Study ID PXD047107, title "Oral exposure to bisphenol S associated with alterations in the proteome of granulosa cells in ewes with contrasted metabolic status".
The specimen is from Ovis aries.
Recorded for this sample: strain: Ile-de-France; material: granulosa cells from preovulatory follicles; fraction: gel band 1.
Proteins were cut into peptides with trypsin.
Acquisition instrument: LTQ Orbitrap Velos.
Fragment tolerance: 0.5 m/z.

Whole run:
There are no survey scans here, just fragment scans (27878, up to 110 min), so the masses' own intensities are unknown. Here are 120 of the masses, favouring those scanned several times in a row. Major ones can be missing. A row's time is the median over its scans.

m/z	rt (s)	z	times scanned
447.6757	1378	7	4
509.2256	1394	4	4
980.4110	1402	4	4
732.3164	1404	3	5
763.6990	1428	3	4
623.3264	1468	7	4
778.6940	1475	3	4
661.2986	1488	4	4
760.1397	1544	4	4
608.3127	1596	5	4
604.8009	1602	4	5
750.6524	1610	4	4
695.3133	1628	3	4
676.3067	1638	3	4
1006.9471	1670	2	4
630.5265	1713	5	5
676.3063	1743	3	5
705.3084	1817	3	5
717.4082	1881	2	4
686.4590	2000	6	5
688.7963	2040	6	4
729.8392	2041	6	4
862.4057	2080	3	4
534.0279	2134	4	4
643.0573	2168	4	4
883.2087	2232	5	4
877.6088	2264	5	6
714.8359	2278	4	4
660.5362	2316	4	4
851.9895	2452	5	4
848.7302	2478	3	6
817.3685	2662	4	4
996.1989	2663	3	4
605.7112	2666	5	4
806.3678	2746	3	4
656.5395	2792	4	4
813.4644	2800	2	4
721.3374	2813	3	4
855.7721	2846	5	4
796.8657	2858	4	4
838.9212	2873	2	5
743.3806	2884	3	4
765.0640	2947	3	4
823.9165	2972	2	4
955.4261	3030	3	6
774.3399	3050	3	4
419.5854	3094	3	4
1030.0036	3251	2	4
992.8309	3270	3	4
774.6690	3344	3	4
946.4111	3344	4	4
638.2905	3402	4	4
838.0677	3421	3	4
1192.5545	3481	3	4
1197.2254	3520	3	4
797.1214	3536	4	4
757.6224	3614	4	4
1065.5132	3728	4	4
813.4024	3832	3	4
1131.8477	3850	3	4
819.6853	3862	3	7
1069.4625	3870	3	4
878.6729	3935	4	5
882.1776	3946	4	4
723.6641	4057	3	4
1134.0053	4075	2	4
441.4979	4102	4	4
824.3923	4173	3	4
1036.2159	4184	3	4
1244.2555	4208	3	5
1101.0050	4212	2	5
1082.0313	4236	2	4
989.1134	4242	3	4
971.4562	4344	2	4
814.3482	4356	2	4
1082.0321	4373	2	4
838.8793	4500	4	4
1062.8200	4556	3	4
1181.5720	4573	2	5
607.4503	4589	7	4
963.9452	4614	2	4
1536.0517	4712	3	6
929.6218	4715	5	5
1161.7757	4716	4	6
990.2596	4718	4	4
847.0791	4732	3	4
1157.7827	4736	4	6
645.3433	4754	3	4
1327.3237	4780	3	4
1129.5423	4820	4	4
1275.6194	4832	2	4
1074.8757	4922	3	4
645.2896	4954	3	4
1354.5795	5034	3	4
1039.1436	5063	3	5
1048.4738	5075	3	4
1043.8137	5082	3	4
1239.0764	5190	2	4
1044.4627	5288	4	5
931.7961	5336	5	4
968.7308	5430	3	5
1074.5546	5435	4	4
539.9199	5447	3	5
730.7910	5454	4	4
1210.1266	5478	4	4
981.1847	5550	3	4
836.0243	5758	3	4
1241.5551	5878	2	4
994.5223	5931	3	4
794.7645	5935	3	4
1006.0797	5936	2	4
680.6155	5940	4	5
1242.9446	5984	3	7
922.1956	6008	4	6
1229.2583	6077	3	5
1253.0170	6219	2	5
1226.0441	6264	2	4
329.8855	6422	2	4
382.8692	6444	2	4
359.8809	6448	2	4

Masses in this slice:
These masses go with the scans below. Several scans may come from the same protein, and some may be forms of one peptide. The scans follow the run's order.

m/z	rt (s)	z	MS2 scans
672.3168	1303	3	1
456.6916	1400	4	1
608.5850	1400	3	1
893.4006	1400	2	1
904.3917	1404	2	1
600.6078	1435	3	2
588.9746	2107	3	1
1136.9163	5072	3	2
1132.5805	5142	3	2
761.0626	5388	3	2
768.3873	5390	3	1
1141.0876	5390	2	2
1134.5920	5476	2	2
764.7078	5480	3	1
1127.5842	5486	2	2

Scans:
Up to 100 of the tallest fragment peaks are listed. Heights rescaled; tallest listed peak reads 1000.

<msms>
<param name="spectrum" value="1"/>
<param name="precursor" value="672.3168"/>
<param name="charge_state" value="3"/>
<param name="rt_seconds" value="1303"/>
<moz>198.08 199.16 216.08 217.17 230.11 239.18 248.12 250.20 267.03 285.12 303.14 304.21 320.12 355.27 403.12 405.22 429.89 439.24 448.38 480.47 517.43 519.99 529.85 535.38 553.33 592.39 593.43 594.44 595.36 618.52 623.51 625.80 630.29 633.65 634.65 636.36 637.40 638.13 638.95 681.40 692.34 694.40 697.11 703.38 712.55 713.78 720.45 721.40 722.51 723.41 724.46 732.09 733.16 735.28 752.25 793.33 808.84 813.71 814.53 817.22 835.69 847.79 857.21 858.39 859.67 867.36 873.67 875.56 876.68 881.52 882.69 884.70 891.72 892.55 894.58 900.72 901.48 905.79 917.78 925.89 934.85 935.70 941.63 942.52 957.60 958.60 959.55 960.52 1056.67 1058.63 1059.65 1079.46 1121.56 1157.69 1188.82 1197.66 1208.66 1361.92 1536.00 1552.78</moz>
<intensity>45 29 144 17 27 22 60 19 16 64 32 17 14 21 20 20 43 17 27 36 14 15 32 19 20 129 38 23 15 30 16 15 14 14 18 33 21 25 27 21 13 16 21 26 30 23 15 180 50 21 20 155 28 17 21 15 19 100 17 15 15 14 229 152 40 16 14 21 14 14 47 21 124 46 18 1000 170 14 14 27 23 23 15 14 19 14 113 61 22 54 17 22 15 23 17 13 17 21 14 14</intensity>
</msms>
Rank 1: SKSSYTC(pam)EVTHEGSTVTK (75%)
Fragment matches:
248.12 y2
448.38 y4
592.39 y6
721.40 y7
429.89 y8++
959.55 y9
480.47 y9++
1058.63 y10
529.85 y10++
681.40 y12++
813.71 y14++
857.21 y15++
900.72 y16++
216.08 b2
303.14 b3
1056.67 b9
1157.69 b10
712.55 b12++
884.70 b16++
934.85 b17++
230.11 y2-H2O
198.08 b2-H2O
285.12 b3-H2O
636.36 b6-H2O
638.95 b11-H2O++
875.56 b16-H2O++
925.89 b17-H2O++
732.09 y13++ or b13-H2O++
891.72 y16-H2O++ or y16-NH3++
593.43 y6 isotope
722.51 y7 isotope
960.52 y9 isotope
1059.65 y10 isotope

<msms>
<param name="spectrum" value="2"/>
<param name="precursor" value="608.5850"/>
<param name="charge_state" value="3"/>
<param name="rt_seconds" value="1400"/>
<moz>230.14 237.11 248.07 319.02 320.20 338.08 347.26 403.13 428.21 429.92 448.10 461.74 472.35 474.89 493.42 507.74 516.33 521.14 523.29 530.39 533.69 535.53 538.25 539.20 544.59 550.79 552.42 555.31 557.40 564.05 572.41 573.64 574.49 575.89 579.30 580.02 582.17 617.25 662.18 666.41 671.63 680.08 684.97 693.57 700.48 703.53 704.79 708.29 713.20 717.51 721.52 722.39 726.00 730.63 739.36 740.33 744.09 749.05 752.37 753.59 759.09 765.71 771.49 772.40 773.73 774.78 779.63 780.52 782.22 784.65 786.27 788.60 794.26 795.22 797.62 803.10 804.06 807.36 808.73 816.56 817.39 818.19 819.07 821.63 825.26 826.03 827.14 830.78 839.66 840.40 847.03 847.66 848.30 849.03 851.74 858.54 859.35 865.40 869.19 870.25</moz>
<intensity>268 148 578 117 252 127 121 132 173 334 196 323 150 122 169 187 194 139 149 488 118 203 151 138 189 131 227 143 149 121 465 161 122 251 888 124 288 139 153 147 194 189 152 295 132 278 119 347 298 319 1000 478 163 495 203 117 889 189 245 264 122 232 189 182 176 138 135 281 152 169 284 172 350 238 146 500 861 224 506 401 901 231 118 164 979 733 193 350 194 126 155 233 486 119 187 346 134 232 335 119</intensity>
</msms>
Rank 1: SSYTC(cam)EVTHEGSTVTK, carrying a calcium ion in place of two protons (+37.947 Da) at an undetermined site (90%)
Fragment matches:
248.07 y2
347.26 y3
535.53 y5
721.52 y7
858.54 y8
429.92 y8++
693.57 y12++
744.09 y13++
825.26 y14++
869.19 y15++
338.08 b3
865.40 b7
552.42 b9++
739.36 b13++
839.66 b15++
722.39 y7 isotope
859.35 y8 isotope

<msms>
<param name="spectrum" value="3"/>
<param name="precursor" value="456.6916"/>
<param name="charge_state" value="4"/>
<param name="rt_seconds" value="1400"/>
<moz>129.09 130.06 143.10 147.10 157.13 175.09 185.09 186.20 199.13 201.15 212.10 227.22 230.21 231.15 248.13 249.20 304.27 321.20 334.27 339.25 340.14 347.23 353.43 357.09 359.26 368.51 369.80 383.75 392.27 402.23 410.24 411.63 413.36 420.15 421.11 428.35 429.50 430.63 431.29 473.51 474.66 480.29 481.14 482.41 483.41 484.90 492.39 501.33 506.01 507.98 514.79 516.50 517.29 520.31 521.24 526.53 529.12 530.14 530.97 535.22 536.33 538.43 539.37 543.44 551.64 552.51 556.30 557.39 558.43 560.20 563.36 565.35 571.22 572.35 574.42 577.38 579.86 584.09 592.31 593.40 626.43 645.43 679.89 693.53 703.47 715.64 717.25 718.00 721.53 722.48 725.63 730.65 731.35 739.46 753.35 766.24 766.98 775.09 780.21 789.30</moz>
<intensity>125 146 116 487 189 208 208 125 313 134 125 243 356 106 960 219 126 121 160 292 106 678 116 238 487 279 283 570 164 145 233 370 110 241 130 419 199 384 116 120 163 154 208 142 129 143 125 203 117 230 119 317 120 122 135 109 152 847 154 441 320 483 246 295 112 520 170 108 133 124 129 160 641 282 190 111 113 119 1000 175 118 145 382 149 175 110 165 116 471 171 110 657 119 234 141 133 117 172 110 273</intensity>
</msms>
Same neutral mass as scan 2, in a different charge state and at about the same time. Shared peaks include that scan's b9++, b13++, y2, y3, y5 and y7.
Rank 1: SSYTC(cam)EVTHEGSTVTK with a calcium ion in place of two protons (+37.947 Da); the site is not settled (90%)
Fragment matches:
147.10 y1
248.13 y2
347.23 y3
535.22 y5
592.31 y6
721.53 y7
480.29 y9++
530.14 y10++
175.09 b2
766.24 b6
552.51 b9++
645.43 b11++
739.46 b13++
129.09 y1-H2O
130.06 y1-NH3
679.89 b12-H2O++
593.40 y6 isotope
722.48 y7 isotope

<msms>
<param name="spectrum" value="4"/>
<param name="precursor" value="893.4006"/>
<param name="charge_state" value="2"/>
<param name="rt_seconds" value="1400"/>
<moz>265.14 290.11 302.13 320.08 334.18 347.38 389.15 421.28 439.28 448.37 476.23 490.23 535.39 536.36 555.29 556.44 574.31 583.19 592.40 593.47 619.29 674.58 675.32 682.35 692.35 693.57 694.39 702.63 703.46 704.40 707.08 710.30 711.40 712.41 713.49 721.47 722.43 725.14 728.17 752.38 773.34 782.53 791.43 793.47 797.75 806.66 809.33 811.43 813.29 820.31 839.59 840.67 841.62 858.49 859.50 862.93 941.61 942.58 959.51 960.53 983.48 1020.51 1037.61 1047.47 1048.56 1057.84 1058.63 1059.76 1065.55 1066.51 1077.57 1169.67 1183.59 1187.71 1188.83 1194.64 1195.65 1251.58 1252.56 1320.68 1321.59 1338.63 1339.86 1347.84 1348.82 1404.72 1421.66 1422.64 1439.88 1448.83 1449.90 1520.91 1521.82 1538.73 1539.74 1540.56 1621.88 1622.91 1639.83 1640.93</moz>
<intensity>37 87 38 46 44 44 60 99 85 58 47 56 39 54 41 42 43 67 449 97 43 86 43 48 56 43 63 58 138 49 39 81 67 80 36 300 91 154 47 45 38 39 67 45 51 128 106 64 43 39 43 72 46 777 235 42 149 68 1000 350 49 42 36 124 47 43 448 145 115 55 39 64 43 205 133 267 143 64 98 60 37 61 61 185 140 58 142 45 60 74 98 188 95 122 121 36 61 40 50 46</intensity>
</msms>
Against scan 2, this peptide measures about 37.95 Da lighter. Recurring here: that scan's y3, y5, y7 and y8. Shifted by that mass, divided by the ion's charge: scan 2's y12++ to 674.58, y13++ to 725.14, y14++ to 806.66.
Rank 1: SSYTC(cam)EVTHEGSTVTK (99%)
Fragment matches:
347.38 y3
448.37 y4
535.39 y5
592.40 y6
721.47 y7
858.49 y8
959.51 y9
1058.63 y10
1187.71 y11
1347.84 y12
674.58 y12++
1448.83 y13
725.14 y13++
806.66 y14++
439.28 b4
1065.55 b9
1194.64 b10
1251.58 b11
1338.63 b12
1538.73 b14
1639.83 b15
574.31 y6-H2O
703.46 y7-H2O
941.61 y9-H2O
1169.67 y11-H2O
421.28 b4-H2O
710.30 b6-H2O
809.33 b7-H2O
1047.47 b9-H2O
1320.68 b12-H2O
1421.66 b13-H2O
593.47 y6 isotope
722.43 y7 isotope
859.50 y8 isotope
960.53 y9 isotope
1048.56 b9-H2O isotope
1059.76 y10 isotope
1066.51 b9 isotope
1188.83 y11 isotope
1195.65 b10 isotope
1321.59 b12-H2O isotope
1348.82 y12 isotope
1422.64 b13-H2O isotope
1539.74 b14 isotope
1640.93 b15 isotope

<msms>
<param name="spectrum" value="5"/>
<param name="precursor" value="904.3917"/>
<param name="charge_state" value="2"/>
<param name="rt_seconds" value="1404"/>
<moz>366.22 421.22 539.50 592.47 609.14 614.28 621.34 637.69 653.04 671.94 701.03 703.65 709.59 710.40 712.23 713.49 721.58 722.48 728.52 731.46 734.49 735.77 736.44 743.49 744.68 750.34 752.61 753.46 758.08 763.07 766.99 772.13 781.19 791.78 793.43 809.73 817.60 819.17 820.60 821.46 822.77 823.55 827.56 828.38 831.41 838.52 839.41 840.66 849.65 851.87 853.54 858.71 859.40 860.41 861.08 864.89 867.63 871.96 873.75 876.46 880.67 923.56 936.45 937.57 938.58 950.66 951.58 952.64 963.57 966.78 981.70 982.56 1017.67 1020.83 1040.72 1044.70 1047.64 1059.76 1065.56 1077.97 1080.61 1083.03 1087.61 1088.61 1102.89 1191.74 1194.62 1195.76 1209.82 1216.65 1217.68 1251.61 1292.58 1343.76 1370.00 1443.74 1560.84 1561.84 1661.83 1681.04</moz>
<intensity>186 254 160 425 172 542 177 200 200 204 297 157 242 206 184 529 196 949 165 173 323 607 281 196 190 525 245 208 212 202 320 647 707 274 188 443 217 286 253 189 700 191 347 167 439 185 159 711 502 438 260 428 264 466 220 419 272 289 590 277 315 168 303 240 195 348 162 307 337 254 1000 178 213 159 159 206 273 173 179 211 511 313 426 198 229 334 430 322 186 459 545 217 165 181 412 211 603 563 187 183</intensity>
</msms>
Rank 1: unidentified

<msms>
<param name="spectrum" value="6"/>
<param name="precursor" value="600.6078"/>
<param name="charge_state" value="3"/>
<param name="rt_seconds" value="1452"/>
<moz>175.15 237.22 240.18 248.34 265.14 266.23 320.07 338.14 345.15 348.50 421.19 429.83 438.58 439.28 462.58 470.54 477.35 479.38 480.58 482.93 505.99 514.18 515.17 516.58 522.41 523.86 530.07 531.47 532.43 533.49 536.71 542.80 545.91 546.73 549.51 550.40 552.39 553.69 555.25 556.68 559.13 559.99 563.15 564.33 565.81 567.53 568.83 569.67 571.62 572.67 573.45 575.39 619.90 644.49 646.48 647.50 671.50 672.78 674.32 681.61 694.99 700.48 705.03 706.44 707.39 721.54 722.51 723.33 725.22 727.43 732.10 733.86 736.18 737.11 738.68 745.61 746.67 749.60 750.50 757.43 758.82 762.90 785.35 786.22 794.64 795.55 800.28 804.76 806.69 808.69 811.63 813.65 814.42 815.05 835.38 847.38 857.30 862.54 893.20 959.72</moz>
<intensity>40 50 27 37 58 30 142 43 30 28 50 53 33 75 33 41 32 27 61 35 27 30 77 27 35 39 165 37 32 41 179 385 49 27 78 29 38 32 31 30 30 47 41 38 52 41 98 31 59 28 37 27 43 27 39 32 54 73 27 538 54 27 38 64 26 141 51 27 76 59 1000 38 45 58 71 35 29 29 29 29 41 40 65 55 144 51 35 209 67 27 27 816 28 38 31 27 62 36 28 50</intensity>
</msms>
Relative to scan 4, the neutral mass is about 14.01 Da heavier. Shared peaks include that scan's b4 and y7. Shifted by that mass, divided by the ion's charge: that scan's y12++ to 681.61, y13++ to 732.10, y14++ to 813.65.
Rank 1: SSYTC(cam)E(me)VTHEGSTVTK (80%)
Fragment matches:
721.54 y7
530.07 y10++
681.61 y12++
732.10 y13++
813.65 y14++
542.80 y14+++
175.15 b2
338.14 b3
439.28 b4
536.71 y14-H2O+++
320.07 b3-H2O
804.76 y14-H2O++ or y14-NH3++
722.51 y7 isotope

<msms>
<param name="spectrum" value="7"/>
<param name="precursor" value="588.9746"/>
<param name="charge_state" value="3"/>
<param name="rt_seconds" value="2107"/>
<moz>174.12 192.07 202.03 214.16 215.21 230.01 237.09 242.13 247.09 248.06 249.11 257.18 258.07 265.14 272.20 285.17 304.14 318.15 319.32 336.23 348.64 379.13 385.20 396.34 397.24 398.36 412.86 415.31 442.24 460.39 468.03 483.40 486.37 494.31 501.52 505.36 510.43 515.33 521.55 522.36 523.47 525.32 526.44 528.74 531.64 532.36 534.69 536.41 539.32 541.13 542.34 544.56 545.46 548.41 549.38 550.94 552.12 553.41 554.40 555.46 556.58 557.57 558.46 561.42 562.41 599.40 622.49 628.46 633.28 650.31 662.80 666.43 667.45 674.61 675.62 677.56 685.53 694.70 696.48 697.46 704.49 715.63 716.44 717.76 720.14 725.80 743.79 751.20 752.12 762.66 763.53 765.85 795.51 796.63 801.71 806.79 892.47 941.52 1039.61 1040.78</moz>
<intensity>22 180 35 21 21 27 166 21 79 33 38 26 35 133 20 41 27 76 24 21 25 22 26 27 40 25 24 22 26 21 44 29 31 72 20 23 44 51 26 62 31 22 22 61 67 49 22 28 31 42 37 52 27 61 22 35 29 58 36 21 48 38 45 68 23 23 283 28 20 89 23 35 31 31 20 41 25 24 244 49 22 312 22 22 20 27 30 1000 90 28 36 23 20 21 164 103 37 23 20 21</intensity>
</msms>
Rank 1: YTAWYQQKPGQAPVK (99%)
Fragment matches:
599.40 y6
696.48 y7
622.49 y11++
715.63 y12++
751.20 y13++
801.71 y14++
265.14 b2
336.23 b3
522.36 b4
941.52 b7
237.09 a2
697.46 y7 isotope

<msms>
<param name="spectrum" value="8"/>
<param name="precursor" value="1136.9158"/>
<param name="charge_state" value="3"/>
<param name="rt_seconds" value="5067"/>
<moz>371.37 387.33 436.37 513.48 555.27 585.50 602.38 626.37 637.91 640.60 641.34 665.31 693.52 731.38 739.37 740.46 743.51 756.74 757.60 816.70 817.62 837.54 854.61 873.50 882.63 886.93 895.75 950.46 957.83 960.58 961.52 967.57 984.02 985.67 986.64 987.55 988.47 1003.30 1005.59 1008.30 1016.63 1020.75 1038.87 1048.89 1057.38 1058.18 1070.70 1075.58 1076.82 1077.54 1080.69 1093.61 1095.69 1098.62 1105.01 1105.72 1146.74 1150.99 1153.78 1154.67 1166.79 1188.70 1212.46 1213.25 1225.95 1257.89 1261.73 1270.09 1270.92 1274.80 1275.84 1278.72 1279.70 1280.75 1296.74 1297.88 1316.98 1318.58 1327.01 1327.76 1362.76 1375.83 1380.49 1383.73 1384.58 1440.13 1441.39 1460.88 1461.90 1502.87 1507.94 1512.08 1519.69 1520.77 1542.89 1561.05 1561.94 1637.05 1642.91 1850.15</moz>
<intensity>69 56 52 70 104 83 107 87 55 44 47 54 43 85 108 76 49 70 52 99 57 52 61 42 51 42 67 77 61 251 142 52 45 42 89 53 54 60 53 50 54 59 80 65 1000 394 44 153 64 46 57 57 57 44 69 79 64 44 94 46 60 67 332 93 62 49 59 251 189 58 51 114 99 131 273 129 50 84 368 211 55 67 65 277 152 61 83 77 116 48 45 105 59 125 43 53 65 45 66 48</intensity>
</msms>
Rank 1: ATVVC(cam)LINDFYPGSVNVVWKADGSTINQNVK (99%)
Fragment matches:
602.38 y5
816.70 y7
960.58 y9
1075.58 y10
1146.74 y11
1274.80 y12
637.91 y12++
1460.88 y13
886.93 y16++
1057.38 y20++
1212.46 y22++
1270.09 y23++
1327.01 y24++
371.37 b4
986.64 b9
1296.74 b11
1542.89 y14-NH3
626.37 b6-H2O
1278.72 b11-H2O
1520.77 b14-NH3
817.62 y7 isotope
961.52 y9 isotope
987.55 b9 isotope
1275.84 y12 isotope
1297.88 b11 isotope

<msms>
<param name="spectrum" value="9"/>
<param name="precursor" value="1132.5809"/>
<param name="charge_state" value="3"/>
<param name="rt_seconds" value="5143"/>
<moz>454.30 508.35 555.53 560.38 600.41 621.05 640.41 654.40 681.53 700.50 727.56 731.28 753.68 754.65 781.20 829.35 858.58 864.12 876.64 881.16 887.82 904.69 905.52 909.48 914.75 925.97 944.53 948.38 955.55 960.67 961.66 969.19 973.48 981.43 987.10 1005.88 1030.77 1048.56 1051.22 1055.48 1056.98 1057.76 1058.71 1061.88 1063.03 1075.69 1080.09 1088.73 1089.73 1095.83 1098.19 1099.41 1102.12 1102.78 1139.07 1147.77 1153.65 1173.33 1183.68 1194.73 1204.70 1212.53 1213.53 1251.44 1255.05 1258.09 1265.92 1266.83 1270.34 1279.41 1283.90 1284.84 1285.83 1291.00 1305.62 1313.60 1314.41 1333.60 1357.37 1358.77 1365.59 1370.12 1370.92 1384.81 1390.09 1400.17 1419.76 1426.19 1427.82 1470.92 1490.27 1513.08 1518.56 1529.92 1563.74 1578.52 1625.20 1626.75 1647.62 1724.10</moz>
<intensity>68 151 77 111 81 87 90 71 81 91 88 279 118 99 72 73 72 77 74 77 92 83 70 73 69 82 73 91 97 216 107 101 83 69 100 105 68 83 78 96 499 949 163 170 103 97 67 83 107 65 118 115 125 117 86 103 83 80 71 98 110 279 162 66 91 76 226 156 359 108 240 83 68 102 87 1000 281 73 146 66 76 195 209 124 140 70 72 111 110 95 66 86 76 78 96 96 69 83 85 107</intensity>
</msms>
Rank 1: ATVVC(pam)LISDFYPGSVNVVWKADGSTINQNVK (40%)
Fragment matches:
960.67 y9
1056.98 y20++
1139.07 y21++
1212.53 y22++
1313.60 y24++
1370.12 y25++
1426.19 y26++
858.58 b8
973.48 b9
1061.88 b19++
1291.00 b24++
1625.20 b30++
640.41 b6-H2O
955.55 b9-H2O
1419.76 b13-H2O
961.66 y9 isotope

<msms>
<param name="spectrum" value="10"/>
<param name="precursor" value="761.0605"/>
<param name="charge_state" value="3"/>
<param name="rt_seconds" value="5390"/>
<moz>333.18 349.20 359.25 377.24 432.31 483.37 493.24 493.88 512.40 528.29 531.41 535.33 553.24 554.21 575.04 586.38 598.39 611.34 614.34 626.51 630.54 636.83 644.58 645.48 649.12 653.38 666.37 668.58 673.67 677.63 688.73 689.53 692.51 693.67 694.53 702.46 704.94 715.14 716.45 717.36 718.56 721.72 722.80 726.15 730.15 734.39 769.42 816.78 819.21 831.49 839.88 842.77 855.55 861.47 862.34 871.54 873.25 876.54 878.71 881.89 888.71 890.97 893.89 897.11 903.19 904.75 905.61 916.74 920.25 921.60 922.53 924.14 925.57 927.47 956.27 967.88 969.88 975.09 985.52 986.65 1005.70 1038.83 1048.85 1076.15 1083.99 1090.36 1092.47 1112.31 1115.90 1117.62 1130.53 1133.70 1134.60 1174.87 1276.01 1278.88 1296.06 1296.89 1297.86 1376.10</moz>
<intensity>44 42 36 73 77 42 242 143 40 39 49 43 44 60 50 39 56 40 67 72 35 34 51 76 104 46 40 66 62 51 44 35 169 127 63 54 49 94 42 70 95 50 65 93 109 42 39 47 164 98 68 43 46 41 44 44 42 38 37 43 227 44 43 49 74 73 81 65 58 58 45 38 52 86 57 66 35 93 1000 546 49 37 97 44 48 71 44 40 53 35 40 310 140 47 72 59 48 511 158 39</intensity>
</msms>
Against scan 8, the neutral mass is about 1127.57 Da lighter. The peaks in common include that scan's b11. Moved by the same mass, divided by the ion's charge: scan 8's y13 to 333.18 (y2 here), y20++ to 493.24 (y9++ here).
Rank 1: ATVVC(cam)LINDFYPGSVNVVWK (99%)
Fragment matches:
333.18 y2
432.31 y3
645.48 y5
831.49 y7
888.71 y8
985.52 y9
493.24 y9++
644.58 b6
1133.70 b10
1296.89 b11
649.12 b11++
726.15 b13++
819.21 b15++
975.09 b18++
1134.60 b10 isotope
1297.86 b11 isotope

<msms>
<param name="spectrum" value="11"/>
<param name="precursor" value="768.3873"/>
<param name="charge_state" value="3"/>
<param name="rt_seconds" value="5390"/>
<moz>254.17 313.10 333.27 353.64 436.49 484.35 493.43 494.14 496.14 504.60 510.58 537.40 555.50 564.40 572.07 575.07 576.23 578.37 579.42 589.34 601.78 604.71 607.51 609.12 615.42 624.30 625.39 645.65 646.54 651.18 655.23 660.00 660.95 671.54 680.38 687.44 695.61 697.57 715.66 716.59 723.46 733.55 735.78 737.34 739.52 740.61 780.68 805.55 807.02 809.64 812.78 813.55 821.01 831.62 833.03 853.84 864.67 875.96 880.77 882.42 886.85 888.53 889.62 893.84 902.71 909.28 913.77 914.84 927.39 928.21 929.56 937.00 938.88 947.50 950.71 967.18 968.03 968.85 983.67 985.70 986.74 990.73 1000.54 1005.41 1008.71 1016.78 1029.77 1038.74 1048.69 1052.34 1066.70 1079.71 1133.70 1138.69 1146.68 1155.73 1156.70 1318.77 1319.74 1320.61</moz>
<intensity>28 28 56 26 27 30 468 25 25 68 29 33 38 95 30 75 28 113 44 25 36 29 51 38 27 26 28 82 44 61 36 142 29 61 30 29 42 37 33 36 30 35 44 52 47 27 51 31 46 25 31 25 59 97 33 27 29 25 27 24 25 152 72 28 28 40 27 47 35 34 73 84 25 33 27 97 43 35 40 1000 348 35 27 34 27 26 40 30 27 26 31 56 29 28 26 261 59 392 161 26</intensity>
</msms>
Relative to scan 10, the neutral mass is about 21.98 Da heavier. The peaks in common include that scan's y2, y5, y7, y8, y9 and y9++. Moved by the same mass, divided by the ion's charge: that scan's b10 to 1155.73, b11 to 1318.77, b11++ to 660.00.
Rank 1: ATVVC(cam)LINDFYPGSVNVVWK, carrying a sodium ion in place of a proton (+21.982 Da) at an undetermined site (90%)
Fragment matches:
333.27 y2
645.65 y5
831.62 y7
888.53 y8
985.70 y9
493.43 y9++
967.18 y16++
1008.71 b9
1155.73 b10
578.37 b10++
1318.77 b11
660.00 b11++
646.54 y5 isotope
889.62 y8 isotope
986.74 y9 isotope
1156.70 b10 isotope
1319.74 b11 isotope

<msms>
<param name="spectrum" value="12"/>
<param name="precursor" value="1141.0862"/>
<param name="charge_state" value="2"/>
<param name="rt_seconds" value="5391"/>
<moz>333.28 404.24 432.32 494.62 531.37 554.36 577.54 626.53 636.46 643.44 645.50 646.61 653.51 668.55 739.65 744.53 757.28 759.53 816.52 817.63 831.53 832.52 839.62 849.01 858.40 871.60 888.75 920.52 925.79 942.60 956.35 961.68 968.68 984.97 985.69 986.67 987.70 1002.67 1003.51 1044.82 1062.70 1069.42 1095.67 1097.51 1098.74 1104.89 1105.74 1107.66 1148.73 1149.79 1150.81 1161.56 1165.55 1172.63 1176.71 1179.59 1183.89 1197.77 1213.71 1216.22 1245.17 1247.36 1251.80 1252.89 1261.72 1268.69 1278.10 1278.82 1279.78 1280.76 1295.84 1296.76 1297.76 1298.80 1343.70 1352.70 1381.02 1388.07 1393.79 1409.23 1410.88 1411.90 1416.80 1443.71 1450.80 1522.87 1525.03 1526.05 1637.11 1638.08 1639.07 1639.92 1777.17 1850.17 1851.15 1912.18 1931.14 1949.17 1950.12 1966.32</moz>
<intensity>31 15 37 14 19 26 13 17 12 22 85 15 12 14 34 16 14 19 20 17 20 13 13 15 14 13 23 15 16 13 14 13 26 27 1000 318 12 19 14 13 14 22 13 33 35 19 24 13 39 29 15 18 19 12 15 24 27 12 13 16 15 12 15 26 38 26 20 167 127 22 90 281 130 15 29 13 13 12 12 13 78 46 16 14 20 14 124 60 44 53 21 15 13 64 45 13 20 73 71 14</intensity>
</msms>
The same neutral mass as scan 10, in a different charge state and at about the same time. Recurring here: that scan's b11, y2, y3, y5, y8 and y9.
Rank 1: ATVVC(cam)LINDFYPGSVNVVWK (99%)
Fragment matches:
333.28 y2
432.32 y3
645.50 y5
888.75 y8
985.69 y9
1148.73 y10
1295.84 y11
1410.88 y12
1525.03 y13
1638.08 y14
1296.76 b11
1450.80 b13
1637.11 b15
1850.17 b17
1949.17 b18
739.65 b7-H2O
1278.82 b11-H2O or y11-NH3
646.61 y5 isotope
1149.79 y10 isotope
1297.76 b11 isotope
1411.90 y12 isotope
1526.05 y13 isotope
1639.07 y14 isotope
1851.15 b17 isotope
1950.12 b18 isotope

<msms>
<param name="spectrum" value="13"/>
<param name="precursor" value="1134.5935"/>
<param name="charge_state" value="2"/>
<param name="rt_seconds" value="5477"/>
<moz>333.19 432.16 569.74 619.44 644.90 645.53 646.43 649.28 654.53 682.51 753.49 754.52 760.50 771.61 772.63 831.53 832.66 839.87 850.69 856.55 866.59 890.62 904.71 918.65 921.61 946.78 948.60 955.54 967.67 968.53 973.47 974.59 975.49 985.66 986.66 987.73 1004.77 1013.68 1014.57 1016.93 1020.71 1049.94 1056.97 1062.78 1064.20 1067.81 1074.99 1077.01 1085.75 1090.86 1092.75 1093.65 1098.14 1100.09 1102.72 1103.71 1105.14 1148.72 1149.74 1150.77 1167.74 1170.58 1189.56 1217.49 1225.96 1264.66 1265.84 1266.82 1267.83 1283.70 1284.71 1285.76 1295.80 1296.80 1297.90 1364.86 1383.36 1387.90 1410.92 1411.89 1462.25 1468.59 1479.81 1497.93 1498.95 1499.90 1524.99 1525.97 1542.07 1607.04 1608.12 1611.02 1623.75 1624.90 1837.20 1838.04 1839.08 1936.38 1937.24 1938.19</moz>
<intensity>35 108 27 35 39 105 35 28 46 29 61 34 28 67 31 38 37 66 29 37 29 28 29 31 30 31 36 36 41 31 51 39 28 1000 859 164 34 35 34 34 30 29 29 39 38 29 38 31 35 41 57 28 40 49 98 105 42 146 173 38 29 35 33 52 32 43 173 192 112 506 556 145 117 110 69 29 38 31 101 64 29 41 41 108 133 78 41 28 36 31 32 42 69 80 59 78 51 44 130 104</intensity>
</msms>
Rank 1: ATVVC(pam)LISDFYPGSVNVVWK (70%)
Fragment matches:
333.19 y2
645.53 y5
831.53 y7
985.66 y9
1148.72 y10
1295.80 y11
1410.92 y12
1497.93 y13
1611.02 y14
771.61 b7
973.47 b9
1283.70 b11
1524.99 b14
967.67 y9-H2O
1479.81 y13-H2O
753.49 b7-H2O
955.54 b9-H2O
1102.72 b10-H2O
1265.84 b11-H2O
646.43 y5 isotope
754.52 b7-H2O isotope
772.63 b7 isotope
974.59 b9 isotope
1296.80 y11 isotope
1411.89 y12 isotope
1525.97 b14 isotope

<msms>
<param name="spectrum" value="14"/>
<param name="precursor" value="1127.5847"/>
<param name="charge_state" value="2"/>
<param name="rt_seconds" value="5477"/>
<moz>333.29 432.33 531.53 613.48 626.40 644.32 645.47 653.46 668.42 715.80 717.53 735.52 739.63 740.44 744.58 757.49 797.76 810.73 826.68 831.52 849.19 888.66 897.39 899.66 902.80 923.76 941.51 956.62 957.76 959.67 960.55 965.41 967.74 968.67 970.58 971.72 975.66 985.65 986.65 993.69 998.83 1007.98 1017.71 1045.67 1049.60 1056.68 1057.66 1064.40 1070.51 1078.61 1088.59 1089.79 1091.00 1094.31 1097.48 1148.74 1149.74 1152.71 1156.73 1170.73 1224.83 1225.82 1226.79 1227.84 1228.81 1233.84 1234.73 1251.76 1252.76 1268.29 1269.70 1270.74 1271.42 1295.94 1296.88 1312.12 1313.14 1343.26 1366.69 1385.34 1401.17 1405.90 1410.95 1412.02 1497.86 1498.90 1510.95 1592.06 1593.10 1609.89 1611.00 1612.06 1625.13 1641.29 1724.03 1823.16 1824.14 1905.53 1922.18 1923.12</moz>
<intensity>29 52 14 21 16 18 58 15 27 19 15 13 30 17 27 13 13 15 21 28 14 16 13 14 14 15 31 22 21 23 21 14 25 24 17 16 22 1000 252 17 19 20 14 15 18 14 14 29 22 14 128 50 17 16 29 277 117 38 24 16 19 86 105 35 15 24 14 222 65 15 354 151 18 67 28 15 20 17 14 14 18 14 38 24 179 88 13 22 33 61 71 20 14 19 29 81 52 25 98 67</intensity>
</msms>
Rank 1: ATVVC(cam)LISDFYPGSVNVVWK (99%)
Fragment matches:
333.29 y2
432.33 y3
645.47 y5
744.58 y6
831.52 y7
888.66 y8
985.65 y9
1148.74 y10
1295.94 y11
1410.95 y12
1497.86 y13
1611.00 y14
959.67 b9
1269.70 b11
1609.89 b15
1823.16 b17
1922.18 b18
967.74 y9-H2O
739.63 b7-H2O
826.68 b8-H2O
941.51 b9-H2O
1088.59 b10-H2O
1251.76 b11-H2O
740.44 b7-H2O isotope
986.65 y9 isotope
1149.74 y10 isotope
1270.74 b11 isotope
1296.88 y11 isotope
1412.02 y12 isotope
1498.90 y13 isotope
1612.06 y14 isotope
1824.14 b17 isotope
1923.12 b18 isotope

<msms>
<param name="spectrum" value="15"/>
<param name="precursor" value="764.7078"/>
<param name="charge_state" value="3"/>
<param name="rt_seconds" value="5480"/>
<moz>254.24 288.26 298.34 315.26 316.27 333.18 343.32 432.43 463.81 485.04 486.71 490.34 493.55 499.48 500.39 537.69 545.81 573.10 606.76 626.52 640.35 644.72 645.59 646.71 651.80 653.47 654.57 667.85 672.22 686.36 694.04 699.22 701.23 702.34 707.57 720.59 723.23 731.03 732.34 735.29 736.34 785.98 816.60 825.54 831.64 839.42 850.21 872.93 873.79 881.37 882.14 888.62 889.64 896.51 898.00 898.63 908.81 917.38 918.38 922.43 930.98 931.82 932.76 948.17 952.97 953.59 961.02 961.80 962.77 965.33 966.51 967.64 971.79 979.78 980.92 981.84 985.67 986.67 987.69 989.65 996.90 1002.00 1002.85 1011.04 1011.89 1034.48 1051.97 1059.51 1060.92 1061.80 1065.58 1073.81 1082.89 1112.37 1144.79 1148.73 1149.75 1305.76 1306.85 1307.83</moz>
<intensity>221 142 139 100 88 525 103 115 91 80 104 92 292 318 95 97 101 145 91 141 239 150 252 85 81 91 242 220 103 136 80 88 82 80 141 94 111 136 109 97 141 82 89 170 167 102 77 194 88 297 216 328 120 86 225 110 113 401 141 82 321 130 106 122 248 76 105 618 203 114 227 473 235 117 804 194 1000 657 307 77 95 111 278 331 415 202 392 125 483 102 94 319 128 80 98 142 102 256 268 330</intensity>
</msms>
Relative to scan 14, this peptide measures about 37.95 Da heavier. The peaks in common include that scan's y2, y3, y7, y8, y9 and y10. Shifted by that mass: scan 14's b11 to 1307.83.
Rank 1: ATVVC(cam)LISDFYPGSVNVVWK with a potassium ion in place of a proton (+37.956 Da); the site is not settled (90%)
Fragment matches:
333.18 y2
432.43 y3
831.64 y7
888.62 y8
985.67 y9
493.55 y9++
1148.73 y10
961.80 y16++
1011.04 y17++
1060.92 y18++
499.48 b9++
573.10 b10++
1307.83 b11
654.57 b11++
930.98 b17++
980.92 b18++
1073.81 b19++
315.26 y2-H2O
254.24 b3-H2O
626.52 b6-H2O
694.04 b12-H2O++
645.59 y5 or b11-H2O++
889.64 y8 isotope
986.67 y9 isotope
1149.75 y10 isotope

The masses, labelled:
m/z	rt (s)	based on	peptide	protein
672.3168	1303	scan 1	SKSSYTC(pam)EVTHEGSTVTK (uncertain)	Ig-like domain-containing protein (A0A836CU14), if the peptide is right
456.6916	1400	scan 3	SSYTC(cam)EVTHEGSTVTK plus a calcium ion in place of two protons (+37.947 Da), site not determined	Ig-like domain-containing protein (A0A836CU14)
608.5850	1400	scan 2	SSYTC(cam)EVTHEGSTVTK and a calcium ion in place of two protons (+37.947 Da), position not fixed by the fragments	Ig-like domain-containing protein (A0A836CU14)
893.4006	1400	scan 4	SSYTC(cam)EVTHEGSTVTK	Ig-like domain-containing protein (A0A836CU14)
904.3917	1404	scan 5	unlabelled	-
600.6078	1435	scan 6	SSYTC(cam)E(me)VTHEGSTVTK (uncertain)	Ig-like domain-containing protein (A0A836CU14), if the peptide is right
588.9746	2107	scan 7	YTAWYQQKPGQAPVK	Ig-like domain-containing protein (A0A836CU14)
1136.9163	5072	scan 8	ATVVC(cam)LINDFYPGSVNVVWKADGSTINQNVK	a variant or close relative of Ig-like domain-containing protein (A0A836CU14)
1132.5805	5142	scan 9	ATVVC(pam)LISDFYPGSVNVVWKADGSTINQNVK (only a guess)	Ig-like domain-containing protein (A0A836CU14), if the peptide is right
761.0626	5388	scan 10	ATVVC(cam)LINDFYPGSVNVVWK	a variant or close relative of Ig-like domain-containing protein (A0A836CU14)
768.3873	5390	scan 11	ATVVC(cam)LINDFYPGSVNVVWK with a sodium ion in place of a proton (+21.982 Da) (unlocalised)	a variant or close relative of Ig-like domain-containing protein (A0A836CU14)
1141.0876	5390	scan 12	ATVVC(cam)LINDFYPGSVNVVWK	a variant or close relative of Ig-like domain-containing protein (A0A836CU14)
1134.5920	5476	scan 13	ATVVC(pam)LISDFYPGSVNVVWK (uncertain)	Ig-like domain-containing protein (A0A836CU14), if the peptide is right
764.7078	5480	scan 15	ATVVC(cam)LISDFYPGSVNVVWK with a potassium ion in place of a proton (+37.956 Da); the site is not settled	Ig-like domain-containing protein (A0A836CU14)
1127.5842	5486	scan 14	ATVVC(cam)LISDFYPGSVNVVWK	Ig-like domain-containing protein (A0A836CU14)

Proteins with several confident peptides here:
- Scans 2, 3, 4, 7, 8, 10, 11, 12, 14 and 15: 5 peptides of Ig-like domain-containing protein (JEQ12_007521, A0A836CU14) or of its close relatives. Scans 1, 6, 9 and 13 may belong here too.